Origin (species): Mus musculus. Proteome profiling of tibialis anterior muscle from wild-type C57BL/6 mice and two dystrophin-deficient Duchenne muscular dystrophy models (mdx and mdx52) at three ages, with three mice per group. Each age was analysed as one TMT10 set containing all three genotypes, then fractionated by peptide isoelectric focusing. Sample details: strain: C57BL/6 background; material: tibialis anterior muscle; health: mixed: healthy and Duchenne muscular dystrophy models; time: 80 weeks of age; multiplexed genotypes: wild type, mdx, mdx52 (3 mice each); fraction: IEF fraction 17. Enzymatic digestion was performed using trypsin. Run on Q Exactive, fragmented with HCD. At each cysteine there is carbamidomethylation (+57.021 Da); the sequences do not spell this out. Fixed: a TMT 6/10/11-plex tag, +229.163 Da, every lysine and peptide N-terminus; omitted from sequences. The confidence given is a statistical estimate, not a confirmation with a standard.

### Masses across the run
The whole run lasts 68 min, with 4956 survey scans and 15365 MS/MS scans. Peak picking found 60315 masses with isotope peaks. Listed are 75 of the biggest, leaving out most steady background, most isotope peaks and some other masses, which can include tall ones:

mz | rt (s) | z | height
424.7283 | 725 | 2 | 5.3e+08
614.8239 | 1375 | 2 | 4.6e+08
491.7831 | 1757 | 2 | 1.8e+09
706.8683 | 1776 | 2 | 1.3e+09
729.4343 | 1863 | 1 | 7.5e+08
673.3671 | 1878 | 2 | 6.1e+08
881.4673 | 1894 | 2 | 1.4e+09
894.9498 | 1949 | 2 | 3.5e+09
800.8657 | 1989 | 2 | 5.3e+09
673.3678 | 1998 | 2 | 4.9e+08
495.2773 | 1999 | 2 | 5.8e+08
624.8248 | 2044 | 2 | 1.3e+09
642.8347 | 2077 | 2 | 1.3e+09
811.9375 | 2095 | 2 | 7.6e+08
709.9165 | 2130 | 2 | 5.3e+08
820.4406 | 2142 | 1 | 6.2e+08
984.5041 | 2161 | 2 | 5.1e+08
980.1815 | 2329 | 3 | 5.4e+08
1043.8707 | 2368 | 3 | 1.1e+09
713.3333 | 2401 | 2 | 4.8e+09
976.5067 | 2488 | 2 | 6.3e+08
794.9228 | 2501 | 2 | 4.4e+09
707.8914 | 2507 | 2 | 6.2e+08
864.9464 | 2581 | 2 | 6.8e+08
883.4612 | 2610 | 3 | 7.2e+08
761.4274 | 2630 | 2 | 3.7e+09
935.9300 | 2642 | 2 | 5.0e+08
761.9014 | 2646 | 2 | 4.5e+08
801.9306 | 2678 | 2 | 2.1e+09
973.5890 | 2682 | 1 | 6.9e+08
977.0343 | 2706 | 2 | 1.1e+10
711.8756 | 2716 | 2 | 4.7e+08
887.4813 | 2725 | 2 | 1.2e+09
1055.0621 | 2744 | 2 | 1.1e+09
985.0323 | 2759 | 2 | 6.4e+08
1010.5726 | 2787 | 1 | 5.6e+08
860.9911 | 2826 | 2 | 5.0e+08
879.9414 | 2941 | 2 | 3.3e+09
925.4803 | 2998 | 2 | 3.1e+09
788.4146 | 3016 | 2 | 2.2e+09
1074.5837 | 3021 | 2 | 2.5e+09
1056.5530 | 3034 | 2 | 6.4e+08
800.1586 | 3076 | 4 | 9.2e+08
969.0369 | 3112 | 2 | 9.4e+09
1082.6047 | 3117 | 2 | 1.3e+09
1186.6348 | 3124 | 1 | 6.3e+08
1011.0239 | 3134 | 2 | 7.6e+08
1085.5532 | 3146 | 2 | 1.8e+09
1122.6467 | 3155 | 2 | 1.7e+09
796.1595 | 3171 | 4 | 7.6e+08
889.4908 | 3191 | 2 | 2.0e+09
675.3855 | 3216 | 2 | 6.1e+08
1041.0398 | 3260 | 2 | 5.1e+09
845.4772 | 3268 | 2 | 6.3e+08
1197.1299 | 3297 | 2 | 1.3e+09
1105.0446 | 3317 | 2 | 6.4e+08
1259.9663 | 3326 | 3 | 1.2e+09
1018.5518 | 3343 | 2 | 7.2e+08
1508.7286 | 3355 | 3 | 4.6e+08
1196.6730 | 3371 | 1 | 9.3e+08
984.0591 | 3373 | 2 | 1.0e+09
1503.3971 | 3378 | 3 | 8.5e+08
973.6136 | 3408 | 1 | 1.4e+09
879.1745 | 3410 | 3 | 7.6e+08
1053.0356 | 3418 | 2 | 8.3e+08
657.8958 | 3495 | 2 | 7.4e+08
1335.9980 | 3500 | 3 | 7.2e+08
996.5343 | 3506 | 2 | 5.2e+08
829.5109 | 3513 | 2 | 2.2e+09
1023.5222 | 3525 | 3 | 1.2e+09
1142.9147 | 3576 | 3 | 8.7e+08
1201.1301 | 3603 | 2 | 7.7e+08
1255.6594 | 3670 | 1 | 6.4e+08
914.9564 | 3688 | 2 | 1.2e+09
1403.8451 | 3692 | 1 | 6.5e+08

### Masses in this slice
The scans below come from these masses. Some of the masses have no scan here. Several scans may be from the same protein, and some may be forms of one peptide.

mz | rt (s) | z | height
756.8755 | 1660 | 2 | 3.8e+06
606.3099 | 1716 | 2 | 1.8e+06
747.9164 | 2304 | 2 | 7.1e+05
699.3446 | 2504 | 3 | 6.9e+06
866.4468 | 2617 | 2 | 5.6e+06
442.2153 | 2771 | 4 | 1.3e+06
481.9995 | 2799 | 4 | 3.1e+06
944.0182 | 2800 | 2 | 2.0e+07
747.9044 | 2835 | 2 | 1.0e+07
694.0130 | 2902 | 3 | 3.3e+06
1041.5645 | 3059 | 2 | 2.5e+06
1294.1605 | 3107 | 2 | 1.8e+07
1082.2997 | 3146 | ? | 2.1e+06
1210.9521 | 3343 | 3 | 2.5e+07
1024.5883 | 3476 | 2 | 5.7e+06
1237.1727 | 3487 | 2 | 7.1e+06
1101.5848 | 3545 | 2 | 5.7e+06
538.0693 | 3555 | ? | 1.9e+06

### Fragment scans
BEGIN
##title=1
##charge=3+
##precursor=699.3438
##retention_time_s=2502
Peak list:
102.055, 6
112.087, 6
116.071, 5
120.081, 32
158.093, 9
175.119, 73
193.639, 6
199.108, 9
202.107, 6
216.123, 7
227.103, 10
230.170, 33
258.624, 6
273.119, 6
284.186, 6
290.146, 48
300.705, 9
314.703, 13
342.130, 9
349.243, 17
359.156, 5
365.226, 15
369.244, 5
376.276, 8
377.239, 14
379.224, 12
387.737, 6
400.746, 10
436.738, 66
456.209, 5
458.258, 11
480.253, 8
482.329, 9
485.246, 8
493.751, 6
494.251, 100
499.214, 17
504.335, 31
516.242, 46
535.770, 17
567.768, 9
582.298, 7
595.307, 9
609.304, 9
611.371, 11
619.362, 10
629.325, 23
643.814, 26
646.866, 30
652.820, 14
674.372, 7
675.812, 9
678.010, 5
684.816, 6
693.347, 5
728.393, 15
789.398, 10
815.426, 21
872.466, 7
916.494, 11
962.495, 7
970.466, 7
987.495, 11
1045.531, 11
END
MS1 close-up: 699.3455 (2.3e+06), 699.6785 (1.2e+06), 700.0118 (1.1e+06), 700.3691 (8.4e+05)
What each peak is: imm. E 102.055, imm. R-17 112.087, imm. F 120.081, y1-17 158.093, y1 175.119, b1^2+ 193.639, internal-PE-28 199.108, internal-PE 227.103, whole tag 230.170, y4^2+ 258.624, y2-17 273.119, y2 290.146, b3^2+ 314.703, internal-PED 342.130, b4^2+ 379.224, b5^2+ 436.738, b2-17 482.329, b6-18^2+ 485.246, b6^2+ 494.251, y4-17 499.214, y4 516.242, b7^2+ 567.768, b3-17 611.371, y5 629.325, b9-18^2+ 675.812, parent-64^3+ 678.010, b9^2+ 684.816, parent-18^3+ 693.347, y6 728.393, y7 815.426, b5 872.466, y8 962.495, b6-17 970.466, b6 987.495, y9-64 1045.531
Suggested sequence: RLEEDDM(ox)FSVLPEDR
Match probability: 99%
Alternatives: none in contention
Protein: ATP-binding cassette sub-family C member 4 (Abcc4, E9Q236)

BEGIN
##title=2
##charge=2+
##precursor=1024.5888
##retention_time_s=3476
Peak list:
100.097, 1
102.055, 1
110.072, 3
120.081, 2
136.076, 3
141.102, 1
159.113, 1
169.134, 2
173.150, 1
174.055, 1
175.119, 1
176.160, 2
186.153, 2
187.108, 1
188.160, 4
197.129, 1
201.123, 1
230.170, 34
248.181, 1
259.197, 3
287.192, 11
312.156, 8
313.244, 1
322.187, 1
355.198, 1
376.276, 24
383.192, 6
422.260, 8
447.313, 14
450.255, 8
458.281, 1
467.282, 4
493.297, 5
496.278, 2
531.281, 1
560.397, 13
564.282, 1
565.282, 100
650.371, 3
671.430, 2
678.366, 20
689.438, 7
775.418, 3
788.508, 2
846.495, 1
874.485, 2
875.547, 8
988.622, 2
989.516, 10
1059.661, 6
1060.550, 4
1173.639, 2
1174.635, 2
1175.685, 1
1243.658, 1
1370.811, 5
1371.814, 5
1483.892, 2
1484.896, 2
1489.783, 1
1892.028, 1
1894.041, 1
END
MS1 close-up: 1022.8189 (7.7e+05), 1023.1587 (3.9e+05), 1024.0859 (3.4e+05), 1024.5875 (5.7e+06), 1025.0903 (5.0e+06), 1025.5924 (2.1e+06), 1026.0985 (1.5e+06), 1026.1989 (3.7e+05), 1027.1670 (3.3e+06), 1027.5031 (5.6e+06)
What each peak is: imm. Y 136.076, internal-SV-28 159.113, internal-PV-28 169.134, internal-SV 187.108, internal-PV 197.129, internal-IS 201.123, whole tag 230.170, a1 259.197, b1 287.192, internal-PVD 312.156, y1 376.276, internal-PVDA 383.192, a2 422.260, y2 447.313, b2 450.255, internal-PVDAI 496.278, y3 560.397, b3 565.282, a4 650.371, y4-18 671.430, b4 678.366, y4 689.438, b5 775.418, y5 788.508, a6 846.495, b6 874.485, y6 875.547, y7 988.622, b7 989.516, y8 1059.661, b8 1060.550, b9 1173.639, b9 iso1 1174.635, y11 1370.811, y11 iso1 1371.814, y12 1483.892, y12 iso1 1484.896
Suggested sequence: GYDLPVDAISVQ(deam)LAK
Match probability: 99%
Alternatives: none in contention
Protein: Nebulin (Neb, A0A571BF58)

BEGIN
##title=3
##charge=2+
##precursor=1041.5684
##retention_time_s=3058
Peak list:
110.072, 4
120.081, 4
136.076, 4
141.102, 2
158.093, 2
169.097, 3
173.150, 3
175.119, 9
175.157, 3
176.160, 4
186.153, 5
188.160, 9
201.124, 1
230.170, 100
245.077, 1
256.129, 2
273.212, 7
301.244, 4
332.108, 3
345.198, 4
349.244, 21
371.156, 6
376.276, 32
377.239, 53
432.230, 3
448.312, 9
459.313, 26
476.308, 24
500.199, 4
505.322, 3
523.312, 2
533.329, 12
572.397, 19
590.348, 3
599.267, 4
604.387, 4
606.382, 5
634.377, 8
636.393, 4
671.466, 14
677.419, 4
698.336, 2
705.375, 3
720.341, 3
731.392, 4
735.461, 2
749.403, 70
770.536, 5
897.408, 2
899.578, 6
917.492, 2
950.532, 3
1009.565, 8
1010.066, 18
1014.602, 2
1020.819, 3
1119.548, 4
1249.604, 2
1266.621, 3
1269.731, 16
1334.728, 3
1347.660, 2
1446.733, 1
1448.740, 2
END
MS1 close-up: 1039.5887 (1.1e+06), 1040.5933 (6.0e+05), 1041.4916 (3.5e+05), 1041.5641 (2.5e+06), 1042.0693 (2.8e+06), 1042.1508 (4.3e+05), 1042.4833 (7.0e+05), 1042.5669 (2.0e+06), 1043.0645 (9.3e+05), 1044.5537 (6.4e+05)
What each peak is: imm. F 120.081, internal-PA-28 141.102, internal-PA 169.097, whole tag 230.170, internal-DE 245.077, internal-PAS 256.129, internal-SDE 332.108, a1 349.244, internal-GTDP 371.156, y1 376.276, b1 377.239, a2 448.312, y2-64 459.313, b2 476.308, internal-PASDE 500.199, y2 523.312, b3 533.329, y3-64 572.397, internal-PASDEV 599.267, a4 606.382, b4 634.377, y3 636.393, y4-64 671.466, b5-18 731.392, y4 735.461, b5 749.403, y5-64 770.536, y6-64 899.578, b7 917.492, parent-64^2+ 1009.565, parent-64^2+ iso1 1010.066, y7-64 1014.602, b9 1119.548, y10-64 1269.731, b11 1347.660, b12 1446.733, y11 1448.740
Suggested sequence: FVGTDPASDEVVLM(ox)K
Match probability: 99%
Alternatives: none in contention
Protein: Golgi-specific brefeldin A-resistance guanine nucleotide exchange factor 1 (Gbf1, Q6DFZ1)

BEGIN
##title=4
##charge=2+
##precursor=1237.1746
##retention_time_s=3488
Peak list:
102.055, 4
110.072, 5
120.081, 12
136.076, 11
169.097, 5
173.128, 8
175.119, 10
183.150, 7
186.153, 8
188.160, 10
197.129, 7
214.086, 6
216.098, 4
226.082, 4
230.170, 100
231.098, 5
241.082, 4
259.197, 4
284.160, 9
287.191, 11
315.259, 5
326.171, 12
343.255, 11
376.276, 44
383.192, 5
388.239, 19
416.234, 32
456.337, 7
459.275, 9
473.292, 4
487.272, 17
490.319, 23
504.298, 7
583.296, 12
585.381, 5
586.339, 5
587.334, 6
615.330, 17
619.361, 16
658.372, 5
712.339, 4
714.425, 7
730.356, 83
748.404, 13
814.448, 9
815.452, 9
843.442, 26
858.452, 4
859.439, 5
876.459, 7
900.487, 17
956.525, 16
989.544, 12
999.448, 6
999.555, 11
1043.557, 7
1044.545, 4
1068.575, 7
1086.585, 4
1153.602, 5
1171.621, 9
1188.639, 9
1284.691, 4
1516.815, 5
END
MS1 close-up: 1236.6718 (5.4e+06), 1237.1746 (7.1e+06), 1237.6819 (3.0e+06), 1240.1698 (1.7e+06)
What each peak is: imm. E 102.055, internal-SQ 216.098, whole tag 230.170, a1 259.197, b1 287.191, y1 376.276, a2 388.239, b2 416.234, a3 459.275, y2-17 473.292, b3 487.272, y2 490.319, a4 587.334, b4 615.330, y3 619.361, b5 730.356, y4 748.404, y12^2+ 815.452, b6 843.442, y5-18 858.452, y5-17 859.439, y5 876.459, b7 956.525, y6 989.544, b8 1043.557, b9-18 1153.602, b9 1171.621, y8 1188.639, b10 1284.691, y11 1516.815
Suggested sequence: GEAQDLLSQIAQLQEENK at M+1
Match probability: 99%
Alternatives: none in contention
Protein: RILP-like protein 1 (Rilpl1, Q9JJC6)

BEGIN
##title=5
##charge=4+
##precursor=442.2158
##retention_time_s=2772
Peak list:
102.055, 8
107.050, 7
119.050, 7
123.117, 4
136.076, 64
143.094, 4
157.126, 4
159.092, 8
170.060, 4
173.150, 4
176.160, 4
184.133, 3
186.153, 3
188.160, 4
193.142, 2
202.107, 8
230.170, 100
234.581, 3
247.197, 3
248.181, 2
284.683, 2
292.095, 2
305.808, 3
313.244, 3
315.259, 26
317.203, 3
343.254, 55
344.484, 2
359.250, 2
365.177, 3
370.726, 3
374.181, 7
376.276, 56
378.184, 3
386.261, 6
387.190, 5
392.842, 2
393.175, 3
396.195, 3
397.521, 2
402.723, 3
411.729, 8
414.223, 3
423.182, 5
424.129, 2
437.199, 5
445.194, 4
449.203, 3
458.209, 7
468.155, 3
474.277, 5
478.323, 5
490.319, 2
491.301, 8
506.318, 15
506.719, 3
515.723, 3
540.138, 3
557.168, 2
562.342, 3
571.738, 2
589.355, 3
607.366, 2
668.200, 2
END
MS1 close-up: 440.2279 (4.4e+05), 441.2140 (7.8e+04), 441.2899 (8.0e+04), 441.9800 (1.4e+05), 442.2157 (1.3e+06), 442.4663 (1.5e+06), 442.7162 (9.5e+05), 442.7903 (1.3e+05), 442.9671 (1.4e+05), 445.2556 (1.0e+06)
What each peak is: imm. E 102.055, imm. Y 136.076, imm. W 159.092, whole tag 230.170, a1 315.259, b1 343.254, y1-17 359.250, y4^2+ 365.177, y1 376.276, y5-18^2+ 449.203, y5^2+ 458.209, y2-17 474.277, a2 478.323, y2 491.301, b2 506.318, y6-18^2+ 506.719, y6^2+ 515.723, y3 562.342, y7-17^2+ 571.738, b3-18 589.355, b3 607.366
Suggested sequence: LYTEDWEADK with a potassium ion in place of a proton (+37.956 Da) (unlocalised)
Match probability: 90%
Alternatives: none in contention
Protein: Nebulin (Neb, A0A571BF58)

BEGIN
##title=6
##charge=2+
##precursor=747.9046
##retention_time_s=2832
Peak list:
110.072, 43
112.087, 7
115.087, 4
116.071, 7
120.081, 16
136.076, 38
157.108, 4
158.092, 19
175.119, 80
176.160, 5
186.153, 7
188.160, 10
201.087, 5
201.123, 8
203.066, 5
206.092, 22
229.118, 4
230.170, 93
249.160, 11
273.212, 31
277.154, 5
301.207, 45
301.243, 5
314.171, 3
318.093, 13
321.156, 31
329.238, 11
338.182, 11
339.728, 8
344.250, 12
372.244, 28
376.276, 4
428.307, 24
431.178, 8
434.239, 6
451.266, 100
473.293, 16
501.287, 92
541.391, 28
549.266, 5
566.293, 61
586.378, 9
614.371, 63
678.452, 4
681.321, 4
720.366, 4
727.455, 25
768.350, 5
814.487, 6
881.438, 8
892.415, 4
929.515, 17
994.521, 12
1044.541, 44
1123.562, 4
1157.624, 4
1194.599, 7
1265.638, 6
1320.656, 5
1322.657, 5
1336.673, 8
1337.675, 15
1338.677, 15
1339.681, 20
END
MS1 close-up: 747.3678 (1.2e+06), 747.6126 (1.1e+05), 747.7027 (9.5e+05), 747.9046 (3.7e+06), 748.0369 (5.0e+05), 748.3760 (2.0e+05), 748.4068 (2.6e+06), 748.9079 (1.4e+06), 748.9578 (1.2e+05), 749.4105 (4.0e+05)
What each peak is: imm. R-17 112.087, imm. Y 136.076, y1-18 157.108, y1-17 158.092, y1 175.119, internal-AE 201.087, internal-LS 201.123, internal-SD 203.066, internal-N(deam)I 229.118, whole tag 230.170, internal-IY-28 249.160, a1 273.212, internal-IY 277.154, b1 301.207, internal-AEI 314.171, internal-SDN(deam) 318.093, y2-17 321.156, y2 338.182, a2 344.250, b2 372.244, internal-LSDN(deam) 431.178, y3-17 434.239, y3 451.266, a3 473.293, b3 501.287, y4-17 549.266, y4 566.293, a4 586.378, b4 614.371, y5 681.321, b5 727.455, y6 768.350, b6 814.487, y7 881.438, b7 929.515, y8 994.521, b8 1044.541, y9 1123.562, b9 1157.624, y10 1194.599
Suggested sequence: AAEILSDN(deam)IYR
Match probability: 99%
Alternatives: none in contention
Protein: Nebulin (Neb, A0A571BF58)

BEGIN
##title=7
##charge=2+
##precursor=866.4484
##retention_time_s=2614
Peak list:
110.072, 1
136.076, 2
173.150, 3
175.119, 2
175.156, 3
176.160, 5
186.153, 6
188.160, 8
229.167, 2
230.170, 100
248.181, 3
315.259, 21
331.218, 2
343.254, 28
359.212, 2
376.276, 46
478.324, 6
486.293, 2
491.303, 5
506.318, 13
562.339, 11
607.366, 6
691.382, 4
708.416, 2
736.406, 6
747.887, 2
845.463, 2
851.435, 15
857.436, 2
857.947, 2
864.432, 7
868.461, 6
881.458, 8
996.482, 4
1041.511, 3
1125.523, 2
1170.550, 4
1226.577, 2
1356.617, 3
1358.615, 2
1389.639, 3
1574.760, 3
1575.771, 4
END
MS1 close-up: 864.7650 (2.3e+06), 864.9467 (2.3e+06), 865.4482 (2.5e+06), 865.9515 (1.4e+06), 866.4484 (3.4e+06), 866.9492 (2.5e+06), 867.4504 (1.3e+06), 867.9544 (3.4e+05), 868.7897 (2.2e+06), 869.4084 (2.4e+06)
Relative to scan 5, this peptide measures about 33.95 Da lighter. Shared peaks include scan 5's b1, b2, b3, y1, y2 and y3.
What each peak is: imm. Y 136.076, whole tag 230.170, a1 315.259, b1 343.254, y1 376.276, a2 478.324, y2 491.303, b2 506.318, y3 562.339, b3 607.366, y4 691.382, a4 708.416, b4 736.406, b5 851.435, parent-18^2+ 857.436, y5-17 864.432, y5 881.458, y6 996.482, b6 1041.511, y7 1125.523, b7 1170.550, y8 1226.577, b9 1356.617, y9 1389.639
Suggested sequence: LYTEDW(kyn)EADK
Match probability: 90%
Alternatives: none in contention
Protein: Nebulin (Neb, A0A571BF58)

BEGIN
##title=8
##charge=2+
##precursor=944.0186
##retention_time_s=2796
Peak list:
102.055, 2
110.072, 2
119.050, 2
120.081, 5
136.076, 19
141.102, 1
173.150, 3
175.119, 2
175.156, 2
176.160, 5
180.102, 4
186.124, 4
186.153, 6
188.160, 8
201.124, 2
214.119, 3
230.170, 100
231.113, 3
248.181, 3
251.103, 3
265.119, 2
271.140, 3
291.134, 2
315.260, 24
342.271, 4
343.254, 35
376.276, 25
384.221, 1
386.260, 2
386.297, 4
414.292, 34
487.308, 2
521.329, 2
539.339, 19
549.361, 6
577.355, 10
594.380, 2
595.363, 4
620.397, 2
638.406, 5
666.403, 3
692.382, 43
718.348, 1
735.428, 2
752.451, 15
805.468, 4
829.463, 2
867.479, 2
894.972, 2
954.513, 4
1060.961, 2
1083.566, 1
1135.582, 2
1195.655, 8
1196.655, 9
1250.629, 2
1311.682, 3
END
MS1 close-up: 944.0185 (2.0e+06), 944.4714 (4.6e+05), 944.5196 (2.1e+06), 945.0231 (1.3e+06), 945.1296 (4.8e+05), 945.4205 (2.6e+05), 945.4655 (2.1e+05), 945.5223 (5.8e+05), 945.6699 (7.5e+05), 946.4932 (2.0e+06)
What each peak is: imm. Y 136.076, internal-NV-28 186.124, internal-NV 214.119, whole tag 230.170, a1 315.260, b1 343.254, y1 376.276, a2 386.297, b2 414.292, y2-18 521.329, y2 539.339, a3 549.361, b3 577.355, y3-18 620.397, y3 638.406, b4 692.382, y4-17 735.428, y4 752.451, b5 805.468, y5 867.479, y6 954.513, b8 1135.582, y8 1195.655, y8 iso1 1196.655
Suggested sequence: IAYDLQSDNVYK
Match probability: 99%
Alternatives: none in contention
Protein: Nebulin (Neb, A0A571BF58)

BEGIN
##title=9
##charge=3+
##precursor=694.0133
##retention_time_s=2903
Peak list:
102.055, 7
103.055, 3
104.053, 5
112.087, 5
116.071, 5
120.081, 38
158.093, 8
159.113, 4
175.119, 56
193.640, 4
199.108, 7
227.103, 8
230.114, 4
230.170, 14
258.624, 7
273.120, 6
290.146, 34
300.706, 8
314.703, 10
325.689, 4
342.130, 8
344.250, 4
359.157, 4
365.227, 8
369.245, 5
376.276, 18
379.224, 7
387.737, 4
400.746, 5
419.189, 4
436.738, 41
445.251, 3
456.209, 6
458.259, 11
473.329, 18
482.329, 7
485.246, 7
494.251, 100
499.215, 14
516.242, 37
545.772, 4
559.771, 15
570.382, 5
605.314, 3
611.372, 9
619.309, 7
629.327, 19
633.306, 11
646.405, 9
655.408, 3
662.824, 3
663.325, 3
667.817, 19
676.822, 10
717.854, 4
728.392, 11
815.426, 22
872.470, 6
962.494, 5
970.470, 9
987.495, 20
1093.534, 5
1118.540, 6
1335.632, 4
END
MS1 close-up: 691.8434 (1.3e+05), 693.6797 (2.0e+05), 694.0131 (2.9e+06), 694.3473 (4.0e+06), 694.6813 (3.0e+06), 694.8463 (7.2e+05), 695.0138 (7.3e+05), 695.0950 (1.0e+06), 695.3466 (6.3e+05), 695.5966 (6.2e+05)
Against scan 1, the neutral mass is about 15.99 Da lighter. The peaks in common include that scan's y1, y2, y4, y4^2+, y5, y6, y7 and y8. Moved by the same mass, divided by the ion's charge: that scan's b7^2+ to 559.771, b9^2+ to 676.822.
What each peak is: imm. E 102.055, imm. M 104.053, imm. R-17 112.087, imm. F 120.081, y1-17 158.093, y1 175.119, b1^2+ 193.640, internal-PE-28 199.108, internal-PE 227.103, whole tag 230.170, y4^2+ 258.624, y2-17 273.120, y2 290.146, b3^2+ 314.703, internal-PED 342.130, b4^2+ 379.224, y3 419.189, b5^2+ 436.738, b2-17 482.329, b6-18^2+ 485.246, b6^2+ 494.251, y4-17 499.215, y4 516.242, b7^2+ 559.771, b3-17 611.372, y5 629.327, b8^2+ 633.306, b9-18^2+ 667.817, b9^2+ 676.822, y6 728.392, y7 815.426, b5 872.470, y8 962.494, b6-17 970.470, b6 987.495, y9 1093.534, b7 1118.540
Suggested sequence: RLEEDDMFSVLPEDR
Match probability: 99%
Alternatives: none in contention
Protein: ATP-binding cassette sub-family C member 4 (Abcc4, E9Q236)

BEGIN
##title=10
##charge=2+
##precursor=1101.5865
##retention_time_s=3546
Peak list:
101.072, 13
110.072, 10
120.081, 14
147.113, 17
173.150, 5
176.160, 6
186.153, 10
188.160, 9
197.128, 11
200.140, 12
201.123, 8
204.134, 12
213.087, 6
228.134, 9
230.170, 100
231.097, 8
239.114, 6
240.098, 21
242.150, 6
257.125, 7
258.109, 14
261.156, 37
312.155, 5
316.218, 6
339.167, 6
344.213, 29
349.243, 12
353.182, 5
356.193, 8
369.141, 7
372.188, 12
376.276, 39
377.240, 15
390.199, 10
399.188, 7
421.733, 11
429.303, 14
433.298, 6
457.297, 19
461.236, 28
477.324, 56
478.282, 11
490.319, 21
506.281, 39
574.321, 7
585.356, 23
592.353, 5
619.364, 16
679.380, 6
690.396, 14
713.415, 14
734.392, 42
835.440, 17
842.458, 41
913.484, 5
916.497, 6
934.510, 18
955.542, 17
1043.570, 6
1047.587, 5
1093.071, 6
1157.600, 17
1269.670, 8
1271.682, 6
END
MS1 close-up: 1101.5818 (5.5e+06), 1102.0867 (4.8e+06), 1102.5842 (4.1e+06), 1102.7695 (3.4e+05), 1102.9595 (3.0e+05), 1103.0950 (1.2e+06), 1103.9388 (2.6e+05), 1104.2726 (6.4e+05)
What each peak is: imm. Q 101.072, imm. F 120.081, whole tag 230.170, a1 349.243, internal-LQN 356.193, y1 376.276, b1 377.240, y2 477.324, a2 478.282, b2 506.281, y3 592.353, b3 619.364, y4 679.380, b4 734.392, b5 835.440, y6 913.484, b6-18 916.497, b6 934.510, b7 1047.587, parent-17^2+ 1093.071, b9-18 1271.682
Suggested sequence: FQ(deam)LDTVLQNFSSDTK
Match probability: 99%
Alternatives: none in contention
Protein: Nebulin (Neb, A0A571BF58)

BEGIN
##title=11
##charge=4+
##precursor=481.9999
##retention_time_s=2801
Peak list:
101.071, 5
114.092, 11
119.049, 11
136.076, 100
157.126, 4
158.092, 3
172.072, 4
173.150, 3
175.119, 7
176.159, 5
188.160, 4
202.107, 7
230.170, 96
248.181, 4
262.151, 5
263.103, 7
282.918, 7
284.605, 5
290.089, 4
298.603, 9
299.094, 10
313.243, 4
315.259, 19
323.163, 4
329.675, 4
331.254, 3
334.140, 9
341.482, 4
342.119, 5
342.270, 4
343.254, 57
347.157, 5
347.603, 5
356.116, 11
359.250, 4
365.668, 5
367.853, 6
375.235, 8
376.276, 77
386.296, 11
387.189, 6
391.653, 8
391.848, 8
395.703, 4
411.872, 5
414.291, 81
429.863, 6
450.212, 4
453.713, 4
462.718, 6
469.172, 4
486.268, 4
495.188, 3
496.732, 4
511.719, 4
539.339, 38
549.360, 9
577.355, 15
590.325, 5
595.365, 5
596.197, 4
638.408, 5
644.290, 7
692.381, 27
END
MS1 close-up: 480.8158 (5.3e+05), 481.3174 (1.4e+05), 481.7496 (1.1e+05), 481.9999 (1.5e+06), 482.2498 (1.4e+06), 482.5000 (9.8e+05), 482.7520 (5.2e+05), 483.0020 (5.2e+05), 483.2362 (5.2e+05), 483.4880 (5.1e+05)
Against scan 8, this peptide measures about 37.95 Da heavier. Shared peaks include that scan's b1, b2, b3, b4, y1, y2 and y3.
What each peak is: imm. Q 101.071, imm. Y 136.076, whole tag 230.170, a1 315.259, b1 343.254, y1-17 359.250, y1 376.276, a2 386.296, b2 414.291, y6^2+ 496.732, y2 539.339, a3 549.360, b3 577.355, y3 638.408, b4 692.381
Suggested sequence: IAYDLQSDNVYK + a calcium ion in place of two protons (+37.947 Da) (site open)
Match probability: 90%
Alternatives: none in contention
Protein: Nebulin (Neb, A0A571BF58)

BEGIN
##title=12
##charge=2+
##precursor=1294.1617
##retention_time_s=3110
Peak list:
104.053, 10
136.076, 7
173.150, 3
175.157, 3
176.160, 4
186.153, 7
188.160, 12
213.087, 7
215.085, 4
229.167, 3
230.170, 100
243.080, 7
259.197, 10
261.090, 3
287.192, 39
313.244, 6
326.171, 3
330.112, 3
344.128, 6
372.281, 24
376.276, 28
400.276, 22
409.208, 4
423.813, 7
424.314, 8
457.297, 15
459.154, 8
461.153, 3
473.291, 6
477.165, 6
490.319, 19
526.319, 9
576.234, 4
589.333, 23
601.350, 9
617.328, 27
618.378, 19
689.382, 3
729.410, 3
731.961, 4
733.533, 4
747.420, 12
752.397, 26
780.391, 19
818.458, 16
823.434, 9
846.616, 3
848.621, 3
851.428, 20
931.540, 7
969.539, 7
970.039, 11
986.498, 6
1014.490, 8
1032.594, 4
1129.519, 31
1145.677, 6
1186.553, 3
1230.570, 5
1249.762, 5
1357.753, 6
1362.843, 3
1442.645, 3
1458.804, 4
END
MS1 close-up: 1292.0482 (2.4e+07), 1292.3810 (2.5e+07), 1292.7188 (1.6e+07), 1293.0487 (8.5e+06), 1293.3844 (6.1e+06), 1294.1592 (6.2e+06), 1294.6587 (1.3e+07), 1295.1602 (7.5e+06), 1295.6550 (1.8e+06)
What each peak is: imm. Y 136.076, internal-PD 213.087, whole tag 230.170, a1 259.197, b1 287.192, internal-PDL 326.171, a2 372.281, y1 376.276, b2 400.276, b3 457.297, y2-17 473.291, y2 490.319, a4 589.333, y3-17 601.350, b4 617.328, y3 618.378, y4-18 729.410, y4 747.420, a5 752.397, b5 780.391, y5 818.458, a6 823.434, b6 851.428, y6 931.540, a7 986.498, b7 1014.490, y7 1032.594, b8 1129.519, y8 1145.677, b9 1230.570, y10 1357.753, b11 1442.645, y11 1458.804
Suggested sequence: GIGCYAYDTPDLTLAEQNK
Match probability: 99%
Alternatives: none in contention
Protein: Nebulin (Neb, A0A571BF58)

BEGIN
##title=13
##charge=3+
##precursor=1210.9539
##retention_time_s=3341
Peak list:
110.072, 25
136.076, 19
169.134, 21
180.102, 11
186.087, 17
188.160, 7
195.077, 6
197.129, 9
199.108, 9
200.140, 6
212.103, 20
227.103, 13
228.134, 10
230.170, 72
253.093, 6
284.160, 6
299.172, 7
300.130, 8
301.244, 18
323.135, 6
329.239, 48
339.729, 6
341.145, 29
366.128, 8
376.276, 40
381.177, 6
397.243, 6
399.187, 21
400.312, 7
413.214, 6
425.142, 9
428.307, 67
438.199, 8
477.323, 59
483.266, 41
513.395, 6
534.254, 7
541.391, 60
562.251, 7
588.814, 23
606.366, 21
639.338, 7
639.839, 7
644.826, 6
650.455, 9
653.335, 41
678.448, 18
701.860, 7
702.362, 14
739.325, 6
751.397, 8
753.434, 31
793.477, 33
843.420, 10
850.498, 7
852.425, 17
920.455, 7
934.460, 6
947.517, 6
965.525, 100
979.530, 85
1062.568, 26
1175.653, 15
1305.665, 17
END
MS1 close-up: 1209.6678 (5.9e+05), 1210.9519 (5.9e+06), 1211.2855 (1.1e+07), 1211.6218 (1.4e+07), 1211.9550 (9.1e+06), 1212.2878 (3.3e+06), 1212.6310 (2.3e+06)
What each peak is: imm. H 110.072, imm. Y 136.076, internal-PV-28 169.134, internal-NA 186.087, internal-PV 197.129, internal-EP-28 199.108, internal-IN-28 200.140, internal-PN 212.103, internal-EP 227.103, internal-IN 228.134, whole tag 230.170, internal-HD 253.093, internal-PVS 284.160, internal-INA 299.172, internal-NAN 300.130, a1 301.244, internal-PNE-18 323.135, b1 329.239, b4^2+ 339.729, internal-PNE 341.145, internal-SDY 366.128, y1 376.276, b5^2+ 397.243, internal-PVSD 399.187, a2 400.312, internal-INAN 413.214, internal-HDGD 425.142, b2 428.307, internal-PNEP 438.199, y2 477.323, b7^2+ 483.266, a3 513.395, b3 541.391, internal-PVSDY 562.251, b9^2+ 588.814, y3 606.366, b10-17^2+ 644.826, a4 650.455, b10^2+ 653.335, b4 678.448, b11^2+ 701.860, b12^2+ 751.397, y4 753.434, b5 793.477, b14-18^2+ 843.420, b6 850.498, b14^2+ 852.425, b7-18 947.517, b7 965.525, y6 979.530, b8 1062.568, y8-64 1175.653, b10 1305.665
Suggested sequence: VVLHDGDPNEPVSDYINANIIM(ox)PEFETK
Match probability: 99%
Alternatives: none in contention
Protein: Tyrosine-protein phosphatase non-receptor type 11 (Ptpn11, P35235)

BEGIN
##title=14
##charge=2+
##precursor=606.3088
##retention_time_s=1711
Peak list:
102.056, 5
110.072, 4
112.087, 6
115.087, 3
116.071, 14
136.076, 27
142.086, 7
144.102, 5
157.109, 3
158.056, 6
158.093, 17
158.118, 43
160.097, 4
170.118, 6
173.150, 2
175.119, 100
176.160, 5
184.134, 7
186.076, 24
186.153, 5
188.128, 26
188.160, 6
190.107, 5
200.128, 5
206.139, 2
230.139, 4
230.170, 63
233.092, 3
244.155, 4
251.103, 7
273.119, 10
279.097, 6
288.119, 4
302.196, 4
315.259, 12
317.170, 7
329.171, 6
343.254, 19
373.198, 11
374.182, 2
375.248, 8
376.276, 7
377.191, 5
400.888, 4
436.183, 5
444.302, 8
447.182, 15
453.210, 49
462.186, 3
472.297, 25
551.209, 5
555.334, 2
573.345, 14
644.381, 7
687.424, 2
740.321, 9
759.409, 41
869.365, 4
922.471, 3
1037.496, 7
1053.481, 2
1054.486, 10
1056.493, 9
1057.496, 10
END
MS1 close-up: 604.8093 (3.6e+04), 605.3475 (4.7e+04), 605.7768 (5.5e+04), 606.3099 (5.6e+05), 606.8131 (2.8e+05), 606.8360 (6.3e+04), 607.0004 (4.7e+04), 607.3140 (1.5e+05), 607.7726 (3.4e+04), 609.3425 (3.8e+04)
What each peak is: imm. E 102.056, imm. R-17 112.087, imm. Y 136.076, y1-18 157.109, y1-17 158.093, y1 175.119, whole tag 230.170, internal-DY-28 251.103, y2-17 273.119, internal-DY 279.097, internal-TAD 288.119, a1 315.259, b1 343.254, y3-17 436.183, a2 444.302, y3 453.210, b2 472.297, y4-17 551.209, b3-18 555.334, b3 573.345, b4 644.381, y6 740.321, b5 759.409, y7 869.365, b6 922.471, b7 1037.496
Suggested sequence: LETADYDR
Match probability: 99%
Alternatives: none in contention
Protein: Nebulin (Neb, A0A571BF58)

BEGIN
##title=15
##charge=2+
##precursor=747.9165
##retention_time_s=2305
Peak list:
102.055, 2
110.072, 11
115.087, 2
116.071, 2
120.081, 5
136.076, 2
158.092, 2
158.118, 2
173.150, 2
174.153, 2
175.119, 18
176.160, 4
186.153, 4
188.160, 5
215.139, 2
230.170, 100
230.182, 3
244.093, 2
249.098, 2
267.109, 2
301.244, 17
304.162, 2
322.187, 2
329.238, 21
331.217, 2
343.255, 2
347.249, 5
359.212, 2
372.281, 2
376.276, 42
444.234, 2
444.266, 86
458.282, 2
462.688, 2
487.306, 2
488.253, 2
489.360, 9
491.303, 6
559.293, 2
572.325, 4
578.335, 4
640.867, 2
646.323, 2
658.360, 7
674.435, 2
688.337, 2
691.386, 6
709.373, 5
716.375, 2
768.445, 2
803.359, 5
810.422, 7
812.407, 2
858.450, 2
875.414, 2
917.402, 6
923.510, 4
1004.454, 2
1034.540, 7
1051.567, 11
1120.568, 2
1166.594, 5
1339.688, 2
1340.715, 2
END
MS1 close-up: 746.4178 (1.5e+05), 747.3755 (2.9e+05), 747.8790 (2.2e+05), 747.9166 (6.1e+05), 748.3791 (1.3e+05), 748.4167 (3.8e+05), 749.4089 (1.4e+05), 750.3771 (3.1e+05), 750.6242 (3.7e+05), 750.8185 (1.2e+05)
What each peak is: internal-IT 215.139, whole tag 230.170, internal-N(deam)Q 244.093, a1 301.244, b1 329.238, y1 376.276, b2 444.266, y2 491.303, b3 572.325, y3 578.335, y4 709.373, b5-18 768.445, y5 810.422, y6 923.510, y7-17 1034.540, y7 1051.567, y8 1166.594
Suggested sequence: VN(deam)QITMSDK
Match probability: 99%
Alternatives: none in contention
Protein: Nebulin (Neb, A0A571BF58)

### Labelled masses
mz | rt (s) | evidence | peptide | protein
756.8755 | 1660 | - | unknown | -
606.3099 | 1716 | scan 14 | LETADYDR | Neb
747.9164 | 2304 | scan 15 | VN(deam)QITMSDK | Neb
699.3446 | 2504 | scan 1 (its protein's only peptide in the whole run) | RLEEDDM(ox)FSVLPEDR | Abcc4 (rests on one peptide)
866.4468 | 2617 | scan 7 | LYTEDW(kyn)EADK | Neb
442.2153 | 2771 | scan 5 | LYTEDWEADK with a potassium ion in place of a proton (+37.956 Da); the site is not settled | Neb
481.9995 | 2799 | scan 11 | IAYDLQSDNVYK with a calcium ion in place of two protons (+37.947 Da) (unlocalised) | Neb
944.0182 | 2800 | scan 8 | IAYDLQSDNVYK | Neb
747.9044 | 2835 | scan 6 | AAEILSDN(deam)IYR | Neb
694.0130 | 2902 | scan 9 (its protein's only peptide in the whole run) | RLEEDDMFSVLPEDR | Abcc4 (rests on one peptide)
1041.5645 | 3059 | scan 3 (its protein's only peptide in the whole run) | FVGTDPASDEVVLM(ox)K | Gbf1 (rests on one peptide)
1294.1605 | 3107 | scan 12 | GIGCYAYDTPDLTLAEQNK | Neb
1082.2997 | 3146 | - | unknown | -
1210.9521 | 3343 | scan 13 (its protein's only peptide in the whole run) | VVLHDGDPNEPVSDYINANIIM(ox)PEFETK | Ptpn11 (rests on one peptide)
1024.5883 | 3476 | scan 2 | GYDLPVDAISVQ(deam)LAK | Neb
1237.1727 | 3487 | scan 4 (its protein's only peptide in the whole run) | GEAQDLLSQIAQLQEENK at M+1 | Rilpl1 (rests on one peptide)
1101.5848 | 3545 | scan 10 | FQ(deam)LDTVLQNFSSDTK | Neb
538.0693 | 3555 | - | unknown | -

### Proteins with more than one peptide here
- Scans 2, 5, 6, 7, 8, 10, 11, 12, 14 and 15: 8 peptides of Nebulin (Neb, A0A571BF58). These scans cover residues 201-210, 402-416, 1769-1777, 2278-2292, 3162-3172, 5068-5079, 5408-5415 and 6069-6087 of its 7523 residues.